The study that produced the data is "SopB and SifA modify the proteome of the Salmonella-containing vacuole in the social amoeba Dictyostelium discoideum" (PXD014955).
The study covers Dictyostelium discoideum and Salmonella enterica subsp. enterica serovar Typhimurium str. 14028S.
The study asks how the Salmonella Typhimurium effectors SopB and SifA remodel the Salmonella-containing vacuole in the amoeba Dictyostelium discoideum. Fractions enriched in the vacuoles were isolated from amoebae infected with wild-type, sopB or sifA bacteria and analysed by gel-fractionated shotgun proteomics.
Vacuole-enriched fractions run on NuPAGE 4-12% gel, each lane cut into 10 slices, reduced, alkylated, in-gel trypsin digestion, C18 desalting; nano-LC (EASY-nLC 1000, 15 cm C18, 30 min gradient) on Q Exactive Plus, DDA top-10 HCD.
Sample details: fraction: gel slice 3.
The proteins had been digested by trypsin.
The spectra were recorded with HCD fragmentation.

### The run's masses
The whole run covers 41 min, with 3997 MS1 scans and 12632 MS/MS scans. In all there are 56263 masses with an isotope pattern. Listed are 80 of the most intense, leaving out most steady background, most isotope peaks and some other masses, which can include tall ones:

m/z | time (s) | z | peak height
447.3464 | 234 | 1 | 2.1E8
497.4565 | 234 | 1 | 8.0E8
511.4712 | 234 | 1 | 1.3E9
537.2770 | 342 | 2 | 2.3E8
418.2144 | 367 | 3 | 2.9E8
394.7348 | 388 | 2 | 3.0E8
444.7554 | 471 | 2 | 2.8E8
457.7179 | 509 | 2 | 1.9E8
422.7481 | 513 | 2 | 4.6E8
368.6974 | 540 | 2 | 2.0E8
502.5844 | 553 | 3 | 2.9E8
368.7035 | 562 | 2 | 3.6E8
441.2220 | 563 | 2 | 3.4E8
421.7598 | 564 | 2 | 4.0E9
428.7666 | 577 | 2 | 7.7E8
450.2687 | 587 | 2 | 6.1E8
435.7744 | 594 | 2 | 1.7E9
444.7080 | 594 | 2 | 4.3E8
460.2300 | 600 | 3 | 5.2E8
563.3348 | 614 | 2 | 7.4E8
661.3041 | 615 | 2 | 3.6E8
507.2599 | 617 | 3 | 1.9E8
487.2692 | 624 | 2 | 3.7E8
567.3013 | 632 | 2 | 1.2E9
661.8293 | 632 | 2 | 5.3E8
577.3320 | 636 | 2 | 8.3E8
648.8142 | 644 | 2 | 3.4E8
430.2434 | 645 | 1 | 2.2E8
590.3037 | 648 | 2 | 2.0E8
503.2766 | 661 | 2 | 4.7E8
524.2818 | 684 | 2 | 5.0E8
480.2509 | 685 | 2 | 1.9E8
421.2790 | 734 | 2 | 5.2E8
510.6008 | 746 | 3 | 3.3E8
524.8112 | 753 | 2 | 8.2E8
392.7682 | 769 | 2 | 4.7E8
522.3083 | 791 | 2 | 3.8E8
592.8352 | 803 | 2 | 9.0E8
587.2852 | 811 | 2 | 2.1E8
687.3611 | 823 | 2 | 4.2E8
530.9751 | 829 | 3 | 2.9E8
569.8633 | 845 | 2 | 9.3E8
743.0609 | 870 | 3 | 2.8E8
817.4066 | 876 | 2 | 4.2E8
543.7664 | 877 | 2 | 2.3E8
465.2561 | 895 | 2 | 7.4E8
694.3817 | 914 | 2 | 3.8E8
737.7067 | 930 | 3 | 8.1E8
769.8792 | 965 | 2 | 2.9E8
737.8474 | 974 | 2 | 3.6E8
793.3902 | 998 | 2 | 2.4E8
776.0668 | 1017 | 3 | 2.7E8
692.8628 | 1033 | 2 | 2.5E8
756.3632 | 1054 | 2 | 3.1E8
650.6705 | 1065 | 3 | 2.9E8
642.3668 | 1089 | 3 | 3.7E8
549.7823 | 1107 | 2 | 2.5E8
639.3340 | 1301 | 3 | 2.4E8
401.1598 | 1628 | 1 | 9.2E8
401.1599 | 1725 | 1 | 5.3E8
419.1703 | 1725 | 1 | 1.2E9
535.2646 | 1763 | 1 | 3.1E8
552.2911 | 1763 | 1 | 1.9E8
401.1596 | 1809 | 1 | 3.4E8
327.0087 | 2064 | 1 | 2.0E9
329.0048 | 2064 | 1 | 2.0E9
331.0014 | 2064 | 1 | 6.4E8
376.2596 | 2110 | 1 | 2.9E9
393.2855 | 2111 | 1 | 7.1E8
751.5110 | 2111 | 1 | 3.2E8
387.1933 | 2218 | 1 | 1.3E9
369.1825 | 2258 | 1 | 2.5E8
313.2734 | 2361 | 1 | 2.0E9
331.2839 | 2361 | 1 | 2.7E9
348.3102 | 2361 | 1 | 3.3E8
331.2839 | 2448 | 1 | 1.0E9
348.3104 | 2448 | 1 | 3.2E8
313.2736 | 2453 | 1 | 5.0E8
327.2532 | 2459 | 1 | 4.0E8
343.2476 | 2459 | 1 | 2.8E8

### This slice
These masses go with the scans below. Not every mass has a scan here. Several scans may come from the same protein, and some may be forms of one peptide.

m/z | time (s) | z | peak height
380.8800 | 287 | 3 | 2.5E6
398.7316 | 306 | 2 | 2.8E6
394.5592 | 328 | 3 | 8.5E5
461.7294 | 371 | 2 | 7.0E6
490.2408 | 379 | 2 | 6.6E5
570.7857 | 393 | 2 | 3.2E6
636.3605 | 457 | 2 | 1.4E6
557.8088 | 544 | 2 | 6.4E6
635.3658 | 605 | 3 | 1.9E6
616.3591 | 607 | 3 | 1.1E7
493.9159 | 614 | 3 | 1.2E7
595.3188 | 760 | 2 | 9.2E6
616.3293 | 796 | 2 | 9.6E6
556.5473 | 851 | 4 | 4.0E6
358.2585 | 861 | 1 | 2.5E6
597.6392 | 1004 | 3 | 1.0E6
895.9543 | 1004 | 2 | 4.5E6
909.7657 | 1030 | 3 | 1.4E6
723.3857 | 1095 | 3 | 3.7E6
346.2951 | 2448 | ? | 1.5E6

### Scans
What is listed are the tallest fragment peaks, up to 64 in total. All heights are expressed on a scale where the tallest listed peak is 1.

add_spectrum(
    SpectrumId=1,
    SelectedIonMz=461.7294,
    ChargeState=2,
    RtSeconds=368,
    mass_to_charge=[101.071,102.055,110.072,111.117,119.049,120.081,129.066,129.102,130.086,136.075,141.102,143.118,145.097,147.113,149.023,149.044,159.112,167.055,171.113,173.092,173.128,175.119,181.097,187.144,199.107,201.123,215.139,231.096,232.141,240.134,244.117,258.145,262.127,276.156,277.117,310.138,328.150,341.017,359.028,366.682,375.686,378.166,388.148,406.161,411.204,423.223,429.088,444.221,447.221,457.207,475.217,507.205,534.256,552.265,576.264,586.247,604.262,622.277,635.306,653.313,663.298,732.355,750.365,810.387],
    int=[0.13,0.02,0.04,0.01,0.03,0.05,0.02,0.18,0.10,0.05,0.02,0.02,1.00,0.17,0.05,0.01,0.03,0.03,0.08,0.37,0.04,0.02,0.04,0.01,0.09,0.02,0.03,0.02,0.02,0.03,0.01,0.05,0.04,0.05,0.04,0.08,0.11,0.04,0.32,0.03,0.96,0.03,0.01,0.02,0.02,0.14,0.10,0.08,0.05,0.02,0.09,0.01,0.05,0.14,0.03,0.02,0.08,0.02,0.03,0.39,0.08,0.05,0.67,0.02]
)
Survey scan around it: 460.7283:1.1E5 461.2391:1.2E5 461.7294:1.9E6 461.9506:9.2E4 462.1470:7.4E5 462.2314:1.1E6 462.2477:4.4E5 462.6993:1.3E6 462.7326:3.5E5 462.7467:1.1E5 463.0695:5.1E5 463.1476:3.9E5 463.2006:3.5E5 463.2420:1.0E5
Plausible peptides:
1) TAPTEFEK | confident
Fragment annotation:
147.113 → y1
276.156 → y2
423.223 → y3
552.265 → y4
653.313 → y5
750.365 → y6
375.686 → y6^2+
411.204 → y7^2+
173.092 → b2
129.102 → y1-H2O
130.086 → y1-NH3
258.145 → y2-H2O
534.256 → y4-H2O
635.306 → y5-H2O
732.355 → y6-H2O
366.682 → y6-H2O^2+
145.097 → a2
171.113 → int(PT-CO)
181.097 → int(PT-H2O)
199.107 → int(PT)
231.096 → int(TE)
277.117 → int(EF)
310.138 → int(PTE-H2O)
328.150 → int(PTE)
378.166 → int(TEF)
388.148 → int(EFE-H2O)
406.161 → int(EFE)
475.217 → int(PTEF)
507.205 → int(TEFE)
604.262 → int(PTEFE)
102.055 → Imm-E
120.081 → Imm-F

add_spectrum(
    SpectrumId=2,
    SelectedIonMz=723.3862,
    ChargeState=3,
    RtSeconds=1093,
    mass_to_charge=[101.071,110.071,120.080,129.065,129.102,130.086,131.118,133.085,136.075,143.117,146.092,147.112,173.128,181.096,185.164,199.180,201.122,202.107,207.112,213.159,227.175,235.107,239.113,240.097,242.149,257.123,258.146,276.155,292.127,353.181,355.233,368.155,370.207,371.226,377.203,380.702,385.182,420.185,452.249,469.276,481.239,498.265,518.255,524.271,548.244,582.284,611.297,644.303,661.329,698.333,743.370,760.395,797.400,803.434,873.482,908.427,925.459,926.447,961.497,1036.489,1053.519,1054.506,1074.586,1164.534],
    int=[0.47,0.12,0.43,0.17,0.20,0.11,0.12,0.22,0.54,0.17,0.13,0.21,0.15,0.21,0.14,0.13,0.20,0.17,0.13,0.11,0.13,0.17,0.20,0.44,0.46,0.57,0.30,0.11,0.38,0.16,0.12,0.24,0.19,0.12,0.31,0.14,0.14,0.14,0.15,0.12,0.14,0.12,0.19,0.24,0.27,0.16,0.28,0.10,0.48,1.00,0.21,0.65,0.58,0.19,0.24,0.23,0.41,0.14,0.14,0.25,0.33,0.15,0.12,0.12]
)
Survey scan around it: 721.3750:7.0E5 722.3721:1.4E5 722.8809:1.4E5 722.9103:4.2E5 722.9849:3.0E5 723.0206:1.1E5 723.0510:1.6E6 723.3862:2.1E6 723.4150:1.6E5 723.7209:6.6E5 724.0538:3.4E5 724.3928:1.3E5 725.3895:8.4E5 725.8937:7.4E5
Plausible peptides:
1) YQQQIVILQQQVSSFTEK with an M+1 precursor | confident
Fragment annotation:
147.112 → y1
276.155 → y2
377.203 → y3
524.271 → y4
611.297 → y5
698.333 → y6
797.400 → y7
925.459 → y8
1053.519 → y9
292.127 → b2
420.185 → b3
548.244 → b4
661.329 → b5
760.395 → b6
873.482 → b7
129.102 → y1-H2O
130.086 → y1-NH3
258.146 → y2-H2O
908.427 → y8-NH3
1036.489 → y9-NH3
518.255 → y9-H2O^2+
582.284 → y10-H2O^2+
644.303 → b5-NH3
743.370 → b6-NH3
185.164 → int(IV-CO)
199.180 → int(IL-CO)
207.112 → int(SF-CO)
213.159 → int(IV)
227.175 → int(IL)
235.107 → int(SF)
242.149 → int(QI)
257.123 → int(QQ)
355.233 → int(ILQ)
370.207 → int(QQI)
385.182 → int(QQQ)
469.276 → int(QQIV)
498.265 → int(QQQI)
101.071 → Imm-Q
120.080 → Imm-F
136.075 → Imm-Y

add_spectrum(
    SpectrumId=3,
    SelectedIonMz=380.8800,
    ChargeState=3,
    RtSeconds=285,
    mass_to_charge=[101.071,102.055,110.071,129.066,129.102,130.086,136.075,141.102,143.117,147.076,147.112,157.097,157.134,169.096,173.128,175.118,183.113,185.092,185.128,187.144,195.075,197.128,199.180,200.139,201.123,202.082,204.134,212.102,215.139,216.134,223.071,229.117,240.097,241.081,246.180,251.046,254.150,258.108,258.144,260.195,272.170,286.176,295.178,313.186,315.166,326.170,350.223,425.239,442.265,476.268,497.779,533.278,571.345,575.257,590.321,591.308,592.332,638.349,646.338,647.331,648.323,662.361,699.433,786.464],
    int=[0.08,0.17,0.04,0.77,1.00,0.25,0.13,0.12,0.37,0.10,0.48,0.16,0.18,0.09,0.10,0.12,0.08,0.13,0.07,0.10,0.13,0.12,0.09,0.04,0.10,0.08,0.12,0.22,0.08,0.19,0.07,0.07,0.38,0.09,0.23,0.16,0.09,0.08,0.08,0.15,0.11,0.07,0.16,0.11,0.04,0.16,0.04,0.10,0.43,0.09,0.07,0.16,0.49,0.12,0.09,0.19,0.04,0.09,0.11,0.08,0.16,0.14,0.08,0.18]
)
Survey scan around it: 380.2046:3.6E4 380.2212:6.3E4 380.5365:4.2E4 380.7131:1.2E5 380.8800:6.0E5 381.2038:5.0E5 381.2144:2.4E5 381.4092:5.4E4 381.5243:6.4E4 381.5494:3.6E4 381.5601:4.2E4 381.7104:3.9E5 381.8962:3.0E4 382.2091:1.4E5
Plausible peptides:
1) EQPSKPVEVK | confident
Fragment annotation:
147.112 → y1
246.180 → y2
571.345 → y5
286.176 → y5^2+
699.433 → y6
350.223 → y6^2+
786.464 → y7
442.265 → y8^2+
295.178 → y8^3+
258.108 → b2
129.102 → y1-H2O
130.086 → y1-NH3
497.779 → y9-NH3^2+
240.097 → b2-H2O
241.081 → b2-NH3
102.055 → a1
313.186 → int(PSK)
326.170 → int(PVE)
425.239 → int(PVEV)
638.349 → int(PSKPVE)
101.071 → Imm-Q

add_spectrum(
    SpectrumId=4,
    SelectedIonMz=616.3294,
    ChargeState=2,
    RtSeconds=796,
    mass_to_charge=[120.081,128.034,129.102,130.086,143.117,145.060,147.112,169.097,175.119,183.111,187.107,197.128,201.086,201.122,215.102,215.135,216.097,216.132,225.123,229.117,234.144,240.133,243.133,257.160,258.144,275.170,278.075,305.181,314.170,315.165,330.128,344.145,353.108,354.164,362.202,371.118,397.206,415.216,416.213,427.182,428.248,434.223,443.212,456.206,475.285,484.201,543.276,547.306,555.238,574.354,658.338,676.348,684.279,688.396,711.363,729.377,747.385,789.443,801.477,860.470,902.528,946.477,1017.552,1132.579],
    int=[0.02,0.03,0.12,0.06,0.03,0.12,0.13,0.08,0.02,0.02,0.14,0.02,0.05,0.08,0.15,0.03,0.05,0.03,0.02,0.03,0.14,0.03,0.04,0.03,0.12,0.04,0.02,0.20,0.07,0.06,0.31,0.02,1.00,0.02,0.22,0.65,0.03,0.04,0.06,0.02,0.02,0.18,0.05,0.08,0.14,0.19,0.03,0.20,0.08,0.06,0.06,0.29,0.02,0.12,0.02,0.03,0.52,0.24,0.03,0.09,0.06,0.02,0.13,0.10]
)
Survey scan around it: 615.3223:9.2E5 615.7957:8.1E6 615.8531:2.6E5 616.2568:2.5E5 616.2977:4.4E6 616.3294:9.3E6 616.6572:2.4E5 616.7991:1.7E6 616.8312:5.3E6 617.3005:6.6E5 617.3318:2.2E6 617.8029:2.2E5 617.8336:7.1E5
Plausible peptides:
1) VDDLTNVLSQK | confident
Fragment annotation:
147.112 → y1
275.170 → y2
362.202 → y3
475.285 → y4
574.354 → y5
688.396 → y6
789.443 → y7
902.528 → y8
1017.552 → y9
1132.579 → y10
215.102 → b2
330.128 → b3
443.212 → b4
129.102 → y1-H2O
130.086 → y1-NH3
257.160 → y2-H2O
258.144 → y2-NH3
187.107 → a2
415.216 → a4
315.165 → int(TNV)
344.145 → int(DDL)
428.248 → int(LTNV)

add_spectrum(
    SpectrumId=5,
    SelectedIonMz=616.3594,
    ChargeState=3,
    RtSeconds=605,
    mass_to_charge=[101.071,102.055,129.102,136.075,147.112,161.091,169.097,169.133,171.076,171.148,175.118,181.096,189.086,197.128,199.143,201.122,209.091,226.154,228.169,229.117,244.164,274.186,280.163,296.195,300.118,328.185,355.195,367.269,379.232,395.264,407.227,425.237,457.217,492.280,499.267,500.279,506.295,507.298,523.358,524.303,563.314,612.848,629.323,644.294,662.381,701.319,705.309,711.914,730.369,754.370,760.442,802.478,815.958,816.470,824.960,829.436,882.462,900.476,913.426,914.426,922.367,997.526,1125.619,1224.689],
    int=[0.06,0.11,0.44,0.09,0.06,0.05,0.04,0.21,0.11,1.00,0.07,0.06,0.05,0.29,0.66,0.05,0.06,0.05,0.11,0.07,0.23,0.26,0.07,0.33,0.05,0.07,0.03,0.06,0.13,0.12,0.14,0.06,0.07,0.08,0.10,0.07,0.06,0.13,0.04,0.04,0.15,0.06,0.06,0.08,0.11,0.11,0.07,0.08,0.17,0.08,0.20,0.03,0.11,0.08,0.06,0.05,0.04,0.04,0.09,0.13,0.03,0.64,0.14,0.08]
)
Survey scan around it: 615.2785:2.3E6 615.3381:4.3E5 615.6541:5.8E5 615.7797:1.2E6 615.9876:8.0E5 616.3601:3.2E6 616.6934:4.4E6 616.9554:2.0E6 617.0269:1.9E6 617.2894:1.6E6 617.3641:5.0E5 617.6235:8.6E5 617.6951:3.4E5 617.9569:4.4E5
Plausible peptides:
1) VVEPVVVKPAVTEQQPK | confident
Fragment annotation:
147.112 → y1
244.164 → y2
500.279 → y4
629.323 → y5
730.369 → y6
829.436 → y7
900.476 → y8
997.526 → y9
499.267 → y9^2+
1125.619 → y10
563.314 → y10^2+
1224.689 → y11
612.848 → y11^2+
662.381 → y12^2+
711.914 → y13^2+
760.442 → y14^2+
507.298 → y14^3+
824.960 → y15^2+
199.143 → b2
328.185 → b3
425.237 → b4
524.303 → b5
129.102 → y1-H2O
226.154 → y2-H2O
355.195 → y3-NH3
882.462 → y8-H2O
815.958 → y15-H2O^2+
407.227 → b4-H2O
506.295 → b5-H2O
171.148 → a2
169.097 → int(PA)
169.133 → int(PV-CO)
197.128 → int(PV)
201.122 → int(VT)
228.169 → int(VK)
229.117 → int(VE)
296.195 → int(PVV)
395.264 → int(PVVV)
523.358 → int(PVVVK)
101.071 → Imm-Q
102.055 → Imm-E

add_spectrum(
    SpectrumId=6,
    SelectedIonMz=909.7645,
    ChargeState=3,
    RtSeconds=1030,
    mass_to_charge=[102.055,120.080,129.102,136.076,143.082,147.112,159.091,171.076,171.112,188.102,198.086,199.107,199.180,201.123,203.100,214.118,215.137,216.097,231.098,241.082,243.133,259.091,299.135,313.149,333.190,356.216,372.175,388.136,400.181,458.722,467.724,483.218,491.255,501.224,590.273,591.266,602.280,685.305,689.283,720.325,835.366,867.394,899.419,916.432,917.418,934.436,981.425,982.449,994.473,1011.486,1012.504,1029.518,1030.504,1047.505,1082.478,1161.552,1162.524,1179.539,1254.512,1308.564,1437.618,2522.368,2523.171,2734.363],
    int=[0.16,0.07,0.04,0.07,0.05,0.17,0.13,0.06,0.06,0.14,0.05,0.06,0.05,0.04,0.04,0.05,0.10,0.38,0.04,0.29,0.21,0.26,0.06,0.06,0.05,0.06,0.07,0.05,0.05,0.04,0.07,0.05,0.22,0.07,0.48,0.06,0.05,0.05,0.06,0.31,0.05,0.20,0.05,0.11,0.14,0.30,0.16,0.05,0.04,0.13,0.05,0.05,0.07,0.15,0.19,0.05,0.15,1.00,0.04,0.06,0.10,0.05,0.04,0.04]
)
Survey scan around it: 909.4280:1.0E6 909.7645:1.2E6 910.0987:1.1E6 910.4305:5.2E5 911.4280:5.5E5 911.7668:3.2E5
Plausible peptides:
1) NTTTTTTNVIIEEEPTNFNDGTWK with an M+1 precursor | confident
Fragment annotation:
147.112 → y1
333.190 → y2
491.255 → y4
720.325 → y6
867.394 → y7
981.425 → y8
1082.478 → y9
1179.539 → y10
590.273 → y10^2+
1308.564 → y11
1437.618 → y12
216.097 → b2
835.366 → b8
934.436 → b9
1047.505 → b10
129.102 → y1-H2O
1162.524 → y10-NH3
994.473 → y17-H2O^2+
198.086 → b2-H2O
299.135 → b3-H2O
400.181 → b4-H2O
501.224 → b5-H2O
602.280 → b6-H2O
916.432 → b9-H2O
917.418 → b9-NH3
1029.518 → b10-H2O
1030.504 → b10-NH3
188.102 → a2
171.112 → int(PT-CO)
199.107 → int(PT)
203.100 → int(TT)
214.118 → int(NV)
215.137 → int(IE-CO)
231.098 → int(EE-CO)
241.082 → int(EE-H2O)
243.133 → int(IE)
259.091 → int(EE)
313.149 → int(PTN)
356.216 → int(IIE)
372.175 → int(IEE)
689.283 → int(PTNFND)
102.055 → Imm-E
120.080 → Imm-F
159.091 → Imm-W

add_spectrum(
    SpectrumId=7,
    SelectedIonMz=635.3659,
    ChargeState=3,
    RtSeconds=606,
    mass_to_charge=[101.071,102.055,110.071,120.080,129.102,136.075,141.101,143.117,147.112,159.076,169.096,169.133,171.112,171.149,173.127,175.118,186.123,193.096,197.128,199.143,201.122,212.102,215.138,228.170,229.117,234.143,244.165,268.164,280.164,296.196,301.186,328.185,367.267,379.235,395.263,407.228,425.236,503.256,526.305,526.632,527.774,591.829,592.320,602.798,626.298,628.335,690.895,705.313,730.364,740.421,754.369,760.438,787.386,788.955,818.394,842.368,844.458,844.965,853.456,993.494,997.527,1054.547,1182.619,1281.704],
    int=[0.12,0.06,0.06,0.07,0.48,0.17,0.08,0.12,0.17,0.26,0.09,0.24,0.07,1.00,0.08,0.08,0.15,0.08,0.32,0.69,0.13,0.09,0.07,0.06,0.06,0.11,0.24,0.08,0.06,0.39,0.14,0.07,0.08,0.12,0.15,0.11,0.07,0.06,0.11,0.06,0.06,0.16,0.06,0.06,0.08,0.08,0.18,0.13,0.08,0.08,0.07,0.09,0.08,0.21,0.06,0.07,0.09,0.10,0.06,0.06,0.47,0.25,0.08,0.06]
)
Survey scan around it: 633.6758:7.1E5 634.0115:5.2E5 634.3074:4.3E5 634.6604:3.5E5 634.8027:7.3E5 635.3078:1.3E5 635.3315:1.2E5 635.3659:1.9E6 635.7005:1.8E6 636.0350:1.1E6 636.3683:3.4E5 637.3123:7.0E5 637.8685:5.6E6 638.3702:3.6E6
Relative to scan 5, the neutral mass is about 57.02 Da heavier. The peaks in common include that scan's b2, b3, b4, y1 and y2. Shifted by that mass, divided by the ion's charge: scan 5's y6 to 787.386, y9 to 1054.547, y9^2+ to 527.774, y10 to 1182.619, y10^2+ to 591.829.
Plausible peptides:
1) VVEPVVVKPAVTE[Carbamidomethyl]QQPK | possible
2) VVEPVVVK[Carbamidomethyl]PAVTEQQPK | unlikely
The peaks do not settle the modification site.
Fragment annotation for the first candidate:
147.112 → y1
244.165 → y2
787.386 → y6
1054.547 → y9
527.774 → y9^2+
1182.619 → y10
591.829 → y10^2+
1281.704 → y11
690.895 → y12^2+
740.421 → y13^2+
788.955 → y14^2+
526.305 → y14^3+
853.456 → y15^2+
199.143 → b2
328.185 → b3
425.236 → b4
129.102 → y1-H2O
844.458 → y15-H2O^2+
844.965 → y15-NH3^2+
407.228 → b4-H2O
171.149 → a2
268.164 → int(PAV)
296.196 → int(PVV)
395.263 → int(PVVV)
101.071 → Imm-Q
102.055 → Imm-E

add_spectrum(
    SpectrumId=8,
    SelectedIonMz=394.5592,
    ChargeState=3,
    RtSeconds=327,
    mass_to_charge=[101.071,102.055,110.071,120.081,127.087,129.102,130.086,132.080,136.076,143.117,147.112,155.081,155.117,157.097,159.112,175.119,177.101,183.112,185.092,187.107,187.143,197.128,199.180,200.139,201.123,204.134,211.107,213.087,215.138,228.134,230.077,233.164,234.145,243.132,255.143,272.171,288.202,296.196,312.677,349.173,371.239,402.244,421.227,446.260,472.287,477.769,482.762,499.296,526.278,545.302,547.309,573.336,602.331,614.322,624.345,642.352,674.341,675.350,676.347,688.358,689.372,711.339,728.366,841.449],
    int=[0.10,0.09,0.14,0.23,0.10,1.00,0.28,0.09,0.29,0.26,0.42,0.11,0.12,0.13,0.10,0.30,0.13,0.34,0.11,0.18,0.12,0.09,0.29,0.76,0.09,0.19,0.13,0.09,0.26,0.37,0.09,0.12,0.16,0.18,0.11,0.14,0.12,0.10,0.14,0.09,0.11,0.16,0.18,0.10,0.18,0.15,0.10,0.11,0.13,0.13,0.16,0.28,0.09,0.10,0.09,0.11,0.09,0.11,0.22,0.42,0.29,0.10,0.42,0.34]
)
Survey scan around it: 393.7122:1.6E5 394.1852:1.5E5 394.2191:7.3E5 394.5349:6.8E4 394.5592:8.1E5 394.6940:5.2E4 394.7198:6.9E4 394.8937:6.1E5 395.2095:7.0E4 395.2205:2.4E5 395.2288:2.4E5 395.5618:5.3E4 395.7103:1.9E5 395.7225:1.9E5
Plausible peptides:
1) INLLNDSHKK | confident
Fragment annotation:
147.112 → y1
499.296 → y4
614.322 → y5
728.366 → y6
841.449 → y7
421.227 → y7^2+
477.769 → y8^2+
228.134 → b2
129.102 → y1-H2O
130.086 → y1-NH3
711.339 → y6-NH3
526.278 → y9-NH3^2+
211.107 → b2-NH3
200.139 → a2
110.071 → Imm-H

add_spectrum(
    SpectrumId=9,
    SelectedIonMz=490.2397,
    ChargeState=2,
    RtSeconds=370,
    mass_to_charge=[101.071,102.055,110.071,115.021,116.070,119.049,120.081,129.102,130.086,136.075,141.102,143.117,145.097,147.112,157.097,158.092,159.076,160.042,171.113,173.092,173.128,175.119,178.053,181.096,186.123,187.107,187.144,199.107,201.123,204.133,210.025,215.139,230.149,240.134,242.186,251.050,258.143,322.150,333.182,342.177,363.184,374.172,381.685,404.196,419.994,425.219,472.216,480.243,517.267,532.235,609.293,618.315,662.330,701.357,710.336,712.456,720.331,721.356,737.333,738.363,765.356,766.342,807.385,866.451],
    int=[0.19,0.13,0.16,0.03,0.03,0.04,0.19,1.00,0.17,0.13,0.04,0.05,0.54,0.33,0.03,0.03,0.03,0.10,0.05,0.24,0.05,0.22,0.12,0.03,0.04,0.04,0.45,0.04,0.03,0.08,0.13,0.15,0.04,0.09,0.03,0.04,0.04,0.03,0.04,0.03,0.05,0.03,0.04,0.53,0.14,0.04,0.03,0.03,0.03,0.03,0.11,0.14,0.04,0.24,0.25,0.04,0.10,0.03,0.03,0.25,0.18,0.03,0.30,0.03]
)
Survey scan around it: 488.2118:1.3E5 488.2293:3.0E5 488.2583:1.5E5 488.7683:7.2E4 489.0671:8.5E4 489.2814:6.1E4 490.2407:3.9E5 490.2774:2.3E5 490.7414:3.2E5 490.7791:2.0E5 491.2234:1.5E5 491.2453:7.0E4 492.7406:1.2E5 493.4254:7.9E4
Relative to scan 1, this peptide measures about 57.02 Da heavier. Recurring here: that scan's b2 and y1. Moved by the same mass: that scan's y2 to 333.182, y3 to 480.243, y4 to 609.293, y5 to 710.336, y6 to 807.385.
Plausible peptides:
1) TAPTEFE[Carbamidomethyl]K | possible
2) TAPTE[Carbamidomethyl]FEK | unlikely
The peaks do not settle the modification site.
Fragment annotation for the first candidate:
147.112 → y1
333.182 → y2
480.243 → y3
609.293 → y4
710.336 → y5
807.385 → y6
404.196 → y6^2+
173.092 → b2
129.102 → y1-H2O
130.086 → y1-NH3
145.097 → a2
102.055 → Imm-E
120.081 → Imm-F

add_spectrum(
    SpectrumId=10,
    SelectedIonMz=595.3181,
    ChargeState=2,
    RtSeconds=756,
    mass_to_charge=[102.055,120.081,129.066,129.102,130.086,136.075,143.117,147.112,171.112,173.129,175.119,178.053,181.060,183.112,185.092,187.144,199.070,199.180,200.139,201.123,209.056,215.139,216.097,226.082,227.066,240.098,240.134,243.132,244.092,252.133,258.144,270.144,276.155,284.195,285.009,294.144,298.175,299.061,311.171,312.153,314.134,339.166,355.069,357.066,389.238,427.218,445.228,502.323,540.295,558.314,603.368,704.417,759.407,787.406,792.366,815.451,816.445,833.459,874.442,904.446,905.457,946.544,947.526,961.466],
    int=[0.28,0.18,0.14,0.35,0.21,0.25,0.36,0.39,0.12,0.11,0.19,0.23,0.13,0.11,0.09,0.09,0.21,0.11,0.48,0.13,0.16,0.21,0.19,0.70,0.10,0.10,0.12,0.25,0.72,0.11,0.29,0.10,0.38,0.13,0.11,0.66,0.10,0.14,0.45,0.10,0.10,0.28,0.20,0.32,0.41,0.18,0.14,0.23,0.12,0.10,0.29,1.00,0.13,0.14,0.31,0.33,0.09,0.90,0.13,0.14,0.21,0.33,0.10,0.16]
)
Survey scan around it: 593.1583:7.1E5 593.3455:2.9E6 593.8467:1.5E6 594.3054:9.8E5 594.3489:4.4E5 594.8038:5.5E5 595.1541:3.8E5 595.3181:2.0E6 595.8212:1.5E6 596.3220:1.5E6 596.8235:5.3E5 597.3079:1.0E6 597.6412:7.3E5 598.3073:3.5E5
Plausible peptides:
1) ENIETTLLEK | confident
Fragment annotation:
147.112 → y1
276.155 → y2
389.238 → y3
502.323 → y4
603.368 → y5
704.417 → y6
833.459 → y7
946.544 → y8
244.092 → b2
129.102 → y1-H2O
130.086 → y1-NH3
258.144 → y2-H2O
815.451 → y7-H2O
226.082 → b2-H2O
227.066 → b2-NH3
339.166 → b3-H2O
102.055 → a1
216.097 → a2
187.144 → int(TL-CO)
215.139 → int(TL)
243.132 → int(IE)
445.228 → int(IETT)

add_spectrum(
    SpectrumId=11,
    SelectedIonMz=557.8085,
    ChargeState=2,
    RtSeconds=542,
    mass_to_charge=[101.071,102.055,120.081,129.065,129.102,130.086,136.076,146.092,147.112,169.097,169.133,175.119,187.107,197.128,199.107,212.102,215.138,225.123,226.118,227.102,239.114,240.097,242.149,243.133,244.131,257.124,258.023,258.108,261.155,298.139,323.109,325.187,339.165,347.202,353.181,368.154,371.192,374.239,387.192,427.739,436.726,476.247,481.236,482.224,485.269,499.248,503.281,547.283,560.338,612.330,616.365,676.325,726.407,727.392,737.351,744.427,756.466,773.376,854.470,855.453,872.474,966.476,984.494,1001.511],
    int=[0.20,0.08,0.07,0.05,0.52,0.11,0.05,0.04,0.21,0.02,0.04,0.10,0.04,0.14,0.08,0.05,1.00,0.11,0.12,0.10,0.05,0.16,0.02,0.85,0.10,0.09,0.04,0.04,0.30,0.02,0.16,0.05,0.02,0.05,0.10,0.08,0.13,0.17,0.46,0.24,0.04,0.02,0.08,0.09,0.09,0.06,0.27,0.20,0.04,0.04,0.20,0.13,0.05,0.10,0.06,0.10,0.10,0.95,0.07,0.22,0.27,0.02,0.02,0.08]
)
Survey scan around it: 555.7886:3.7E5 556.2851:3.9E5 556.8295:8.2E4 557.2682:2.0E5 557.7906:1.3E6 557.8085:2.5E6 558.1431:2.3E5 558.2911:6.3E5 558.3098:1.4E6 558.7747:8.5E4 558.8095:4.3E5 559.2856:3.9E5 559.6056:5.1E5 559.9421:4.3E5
Plausible peptides:
1) LEQQIELNK | confident
Fragment annotation:
147.112 → y1
261.155 → y2
374.239 → y3
503.281 → y4
616.365 → y5
744.427 → y6
872.474 → y7
1001.511 → y8
243.133 → b2
371.192 → b3
499.248 → b4
612.330 → b5
854.470 → b7
129.102 → y1-H2O
130.086 → y1-NH3
244.131 → y2-NH3
485.269 → y4-H2O
726.407 → y6-H2O
727.392 → y6-NH3
855.453 → y7-NH3
427.739 → y7-H2O^2+
984.494 → y8-NH3
225.123 → b2-H2O
353.181 → b3-H2O
481.236 → b4-H2O
482.224 → b4-NH3
215.138 → a2
240.097 → int(EQ-H2O)
242.149 → int(QI)
257.124 → int(QQ)
258.108 → int(EQ)
101.071 → Imm-Q
102.055 → Imm-E

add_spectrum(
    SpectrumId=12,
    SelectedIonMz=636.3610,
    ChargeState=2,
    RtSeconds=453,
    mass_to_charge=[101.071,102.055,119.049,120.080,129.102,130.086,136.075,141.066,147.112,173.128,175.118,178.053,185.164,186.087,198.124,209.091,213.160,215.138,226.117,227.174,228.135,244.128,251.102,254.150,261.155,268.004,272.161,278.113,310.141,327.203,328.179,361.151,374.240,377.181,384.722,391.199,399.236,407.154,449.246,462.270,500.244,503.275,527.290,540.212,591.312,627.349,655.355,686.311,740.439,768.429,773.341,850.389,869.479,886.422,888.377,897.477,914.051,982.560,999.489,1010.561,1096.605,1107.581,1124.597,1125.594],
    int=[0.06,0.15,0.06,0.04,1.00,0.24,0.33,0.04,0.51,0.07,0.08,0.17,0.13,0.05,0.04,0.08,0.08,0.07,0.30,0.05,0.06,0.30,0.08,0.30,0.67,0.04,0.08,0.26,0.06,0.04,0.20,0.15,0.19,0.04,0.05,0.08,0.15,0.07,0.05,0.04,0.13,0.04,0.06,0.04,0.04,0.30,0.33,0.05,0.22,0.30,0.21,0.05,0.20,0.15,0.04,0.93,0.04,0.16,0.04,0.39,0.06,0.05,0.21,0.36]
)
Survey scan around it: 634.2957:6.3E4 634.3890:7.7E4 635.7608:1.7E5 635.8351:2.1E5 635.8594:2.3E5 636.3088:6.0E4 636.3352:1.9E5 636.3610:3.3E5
Plausible peptides:
1) RLEQQIELNK with an M+1 precursor | confident
Fragment annotation:
147.112 → y1
261.155 → y2
374.240 → y3
503.275 → y4
399.236 → b3
527.290 → b4
655.355 → b5
328.179 → b5^2+
768.429 → b6
384.722 → b6^2+
897.477 → b7
449.246 → b7^2+
1010.561 → b8
1124.597 → b9
129.102 → y1-H2O
130.086 → y1-NH3
244.128 → y2-NH3
1096.605 → y9-H2O
1107.581 → b9-NH3
740.439 → a6
869.479 → a7
982.560 → a8
627.349 → prec-NH3^2+
228.135 → int(LN)
101.071 → Imm-Q
102.055 → Imm-E
1125.594 → b9 13C

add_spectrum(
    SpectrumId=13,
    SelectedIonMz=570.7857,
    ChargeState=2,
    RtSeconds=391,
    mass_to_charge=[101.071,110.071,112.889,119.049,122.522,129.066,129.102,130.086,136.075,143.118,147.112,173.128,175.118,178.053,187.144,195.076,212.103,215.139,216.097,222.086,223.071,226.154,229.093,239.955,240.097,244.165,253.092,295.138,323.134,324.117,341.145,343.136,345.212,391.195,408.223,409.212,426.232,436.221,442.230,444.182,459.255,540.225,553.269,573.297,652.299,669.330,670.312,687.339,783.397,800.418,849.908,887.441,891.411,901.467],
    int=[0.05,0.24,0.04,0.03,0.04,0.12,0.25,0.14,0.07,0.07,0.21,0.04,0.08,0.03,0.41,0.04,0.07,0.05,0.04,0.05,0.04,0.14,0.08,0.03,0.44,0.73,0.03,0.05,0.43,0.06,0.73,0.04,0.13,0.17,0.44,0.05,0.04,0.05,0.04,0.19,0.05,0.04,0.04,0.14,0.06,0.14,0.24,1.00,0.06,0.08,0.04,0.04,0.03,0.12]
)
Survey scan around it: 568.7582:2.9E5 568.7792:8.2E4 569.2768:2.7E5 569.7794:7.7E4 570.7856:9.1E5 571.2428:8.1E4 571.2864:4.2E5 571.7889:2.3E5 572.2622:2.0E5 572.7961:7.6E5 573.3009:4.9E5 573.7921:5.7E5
Plausible peptides:
1) [Gln->pyro-Glu]-QQTINNNTPK | confident
Fragment annotation:
147.112 → y1
244.165 → y2
345.212 → y3
459.255 → y4
573.297 → y5
687.339 → y6
800.418 → y7
901.467 → y8
240.097 → b2
341.145 → b3
129.102 → y1-H2O
130.086 → y1-NH3
226.154 → y2-H2O
442.230 → y4-NH3
669.330 → y6-H2O
670.312 → y6-NH3
783.397 → y7-NH3
222.086 → b2-H2O
223.071 → b2-NH3
323.134 → b3-H2O
324.117 → b3-NH3
436.221 → b4-H2O
212.103 → a2
187.144 → int(TI-CO)
215.139 → int(TI)
216.097 → int(NT)
229.093 → int(NN)
343.136 → int(NNN)
444.182 → int(NNNT)
101.071 → Imm-Q

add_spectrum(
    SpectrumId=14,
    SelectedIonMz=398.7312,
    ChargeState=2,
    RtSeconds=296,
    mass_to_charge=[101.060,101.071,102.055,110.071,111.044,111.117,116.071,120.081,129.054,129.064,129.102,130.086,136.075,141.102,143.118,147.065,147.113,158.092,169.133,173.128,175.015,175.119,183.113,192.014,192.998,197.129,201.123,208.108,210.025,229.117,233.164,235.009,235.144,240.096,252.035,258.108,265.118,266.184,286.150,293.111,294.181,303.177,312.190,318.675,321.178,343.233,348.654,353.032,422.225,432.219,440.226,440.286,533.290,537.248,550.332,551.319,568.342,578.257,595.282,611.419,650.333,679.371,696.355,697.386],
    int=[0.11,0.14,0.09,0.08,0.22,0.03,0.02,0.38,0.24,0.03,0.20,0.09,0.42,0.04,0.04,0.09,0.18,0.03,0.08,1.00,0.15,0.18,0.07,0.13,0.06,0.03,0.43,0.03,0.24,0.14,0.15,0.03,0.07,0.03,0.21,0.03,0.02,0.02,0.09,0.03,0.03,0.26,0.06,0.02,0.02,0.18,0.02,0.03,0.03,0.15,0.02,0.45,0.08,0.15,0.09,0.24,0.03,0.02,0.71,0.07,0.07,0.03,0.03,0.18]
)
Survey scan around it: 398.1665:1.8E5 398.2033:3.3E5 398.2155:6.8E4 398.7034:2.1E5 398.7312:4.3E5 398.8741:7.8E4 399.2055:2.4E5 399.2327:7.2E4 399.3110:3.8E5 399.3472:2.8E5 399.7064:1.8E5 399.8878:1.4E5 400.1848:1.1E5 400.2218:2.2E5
Plausible peptides:
1) VEQPPVK | probable
Fragment annotation:
147.113 → y1
343.233 → y3
440.286 → y4
568.342 → y5
697.386 → y6
229.117 → b2
129.102 → y1-H2O
130.086 → y1-NH3
551.319 → y5-NH3
679.371 → y6-H2O
201.123 → a2
294.181 → int(PPV)
101.071 → Imm-Q
102.055 → Imm-E

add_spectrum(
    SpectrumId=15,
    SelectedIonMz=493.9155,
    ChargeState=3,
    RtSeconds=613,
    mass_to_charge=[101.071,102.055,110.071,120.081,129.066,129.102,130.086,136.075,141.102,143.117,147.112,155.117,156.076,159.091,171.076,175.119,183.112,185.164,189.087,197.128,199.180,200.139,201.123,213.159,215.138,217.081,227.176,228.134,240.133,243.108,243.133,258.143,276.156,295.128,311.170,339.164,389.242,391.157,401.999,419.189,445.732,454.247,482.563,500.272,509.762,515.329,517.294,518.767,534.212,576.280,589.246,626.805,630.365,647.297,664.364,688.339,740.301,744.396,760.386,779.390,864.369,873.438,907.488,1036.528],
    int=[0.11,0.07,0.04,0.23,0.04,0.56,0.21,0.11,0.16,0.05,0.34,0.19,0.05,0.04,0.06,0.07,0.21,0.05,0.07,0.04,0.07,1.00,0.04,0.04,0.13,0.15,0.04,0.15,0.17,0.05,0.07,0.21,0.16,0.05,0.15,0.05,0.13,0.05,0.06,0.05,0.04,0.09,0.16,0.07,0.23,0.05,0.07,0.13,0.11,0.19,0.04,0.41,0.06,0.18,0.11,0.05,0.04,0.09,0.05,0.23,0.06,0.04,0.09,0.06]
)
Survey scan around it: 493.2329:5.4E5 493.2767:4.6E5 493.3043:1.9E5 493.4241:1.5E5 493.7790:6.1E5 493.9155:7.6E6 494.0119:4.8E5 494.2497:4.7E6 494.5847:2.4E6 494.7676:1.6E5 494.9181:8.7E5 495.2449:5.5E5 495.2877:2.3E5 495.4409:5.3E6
Plausible peptides:
1) NITDEKDFQIEK | confident
Fragment annotation:
147.112 → y1
276.156 → y2
389.242 → y3
517.294 → y4
664.364 → y5
779.390 → y6
907.488 → y7
454.247 → y7^2+
1036.528 → y8
518.767 → y8^2+
576.280 → y9^2+
626.805 → y10^2+
228.134 → b2
129.102 → y1-H2O
130.086 → y1-NH3
258.143 → y2-H2O
500.272 → y4-NH3
445.732 → y7-NH3^2+
509.762 → y8-H2O^2+
311.170 → b3-H2O
200.139 → a2
189.087 → int(TD-CO)
197.128 → int(IT-H2O)
215.138 → int(IT)
217.081 → int(TD)
243.133 → int(IE)
391.157 → int(DFQ)
101.071 → Imm-Q
102.055 → Imm-E
120.081 → Imm-F

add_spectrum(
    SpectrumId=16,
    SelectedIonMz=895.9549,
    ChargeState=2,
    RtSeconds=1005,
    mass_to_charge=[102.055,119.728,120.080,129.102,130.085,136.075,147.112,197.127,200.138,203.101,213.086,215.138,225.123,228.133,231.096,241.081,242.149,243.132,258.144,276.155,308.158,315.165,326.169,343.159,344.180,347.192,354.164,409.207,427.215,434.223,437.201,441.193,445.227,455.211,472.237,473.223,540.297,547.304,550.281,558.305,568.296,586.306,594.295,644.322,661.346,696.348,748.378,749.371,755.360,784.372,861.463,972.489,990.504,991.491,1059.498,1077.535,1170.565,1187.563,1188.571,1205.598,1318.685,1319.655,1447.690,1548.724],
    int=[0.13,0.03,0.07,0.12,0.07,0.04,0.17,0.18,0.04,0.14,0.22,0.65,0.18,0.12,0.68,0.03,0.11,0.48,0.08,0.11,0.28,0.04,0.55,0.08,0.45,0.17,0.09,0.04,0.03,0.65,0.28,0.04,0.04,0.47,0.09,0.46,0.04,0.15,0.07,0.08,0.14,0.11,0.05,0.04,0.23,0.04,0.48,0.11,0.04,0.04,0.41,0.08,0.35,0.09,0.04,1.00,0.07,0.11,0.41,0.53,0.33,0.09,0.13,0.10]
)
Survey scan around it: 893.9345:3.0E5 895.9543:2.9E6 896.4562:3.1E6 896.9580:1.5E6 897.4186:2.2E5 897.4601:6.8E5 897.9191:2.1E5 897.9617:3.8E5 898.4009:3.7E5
Plausible peptides:
1) EITELQSELSNISAEK | confident
Fragment annotation:
147.112 → y1
276.155 → y2
347.192 → y3
434.223 → y4
547.304 → y5
661.346 → y6
748.378 → y7
861.463 → y8
990.504 → y9
1077.535 → y10
1205.598 → y11
1318.685 → y12
243.132 → b2
344.180 → b3
473.223 → b4
586.306 → b5
129.102 → y1-H2O
130.085 → y1-NH3
258.144 → y2-H2O
644.322 → y6-NH3
972.489 → y9-H2O
1188.571 → y11-NH3
594.295 → y11-H2O^2+
225.123 → b2-H2O
326.169 → b3-H2O
455.211 → b4-H2O
568.296 → b5-H2O
696.348 → b6-H2O
784.372 → b7-NH3
102.055 → a1
215.138 → a2
445.227 → a4
200.138 → int(NI-CO)
203.101 → int(TE-CO)
213.086 → int(TE-H2O)
228.133 → int(NI)
231.096 → int(TE)
242.149 → int(LQ)
315.165 → int(LSN)
472.237 → int(TELQ)

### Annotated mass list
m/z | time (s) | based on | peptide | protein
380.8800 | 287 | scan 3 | EQPSKPVEVK | zipA
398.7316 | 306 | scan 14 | VEQPPVK | zipA
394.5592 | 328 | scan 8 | INLLNDSHKK | zipA
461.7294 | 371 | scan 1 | TAPTEFEK | zipA
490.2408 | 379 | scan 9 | TAPTEFE[Carbamidomethyl]K (uncertain) | zipA, if the peptide is right
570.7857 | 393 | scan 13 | [Gln->pyro-Glu]-QQTINNNTPK | zipA
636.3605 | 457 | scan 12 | RLEQQIELNK with an M+1 precursor | zipA
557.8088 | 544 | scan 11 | LEQQIELNK | zipA
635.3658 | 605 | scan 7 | VVEPVVVKPAVTE[Carbamidomethyl]QQPK (uncertain) | zipA, if the peptide is right
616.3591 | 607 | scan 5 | VVEPVVVKPAVTEQQPK | zipA
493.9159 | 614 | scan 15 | NITDEKDFQIEK | zipA
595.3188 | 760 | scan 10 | ENIETTLLEK | zipA
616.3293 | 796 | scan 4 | VDDLTNVLSQK | zipA
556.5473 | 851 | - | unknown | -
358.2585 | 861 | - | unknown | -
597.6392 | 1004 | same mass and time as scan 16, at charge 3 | EITELQSELSNISAEK | zipA
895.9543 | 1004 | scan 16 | EITELQSELSNISAEK | zipA
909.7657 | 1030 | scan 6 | NTTTTTTNVIIEEEPTNFNDGTWK with an M+1 precursor | zipA
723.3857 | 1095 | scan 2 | YQQQIVILQQQVSSFTEK with an M+1 precursor | zipA
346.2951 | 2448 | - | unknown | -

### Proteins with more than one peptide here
- Scans 1, 2, 3, 4, 5, 6, 8, 10, 11, 12, 13, 14, 15 and 16: 14 peptides of Zipper-like domain-containing protein (zipA, Q54L07). These scans cover residues 37-46, 70-79, 90-106, 162-168, 173-196, 200-207, 233-242, 248-257, 260-269, 313-328, 335-363 and 411-422 of its 1024 residues. Scans 7 and 9 may belong here too.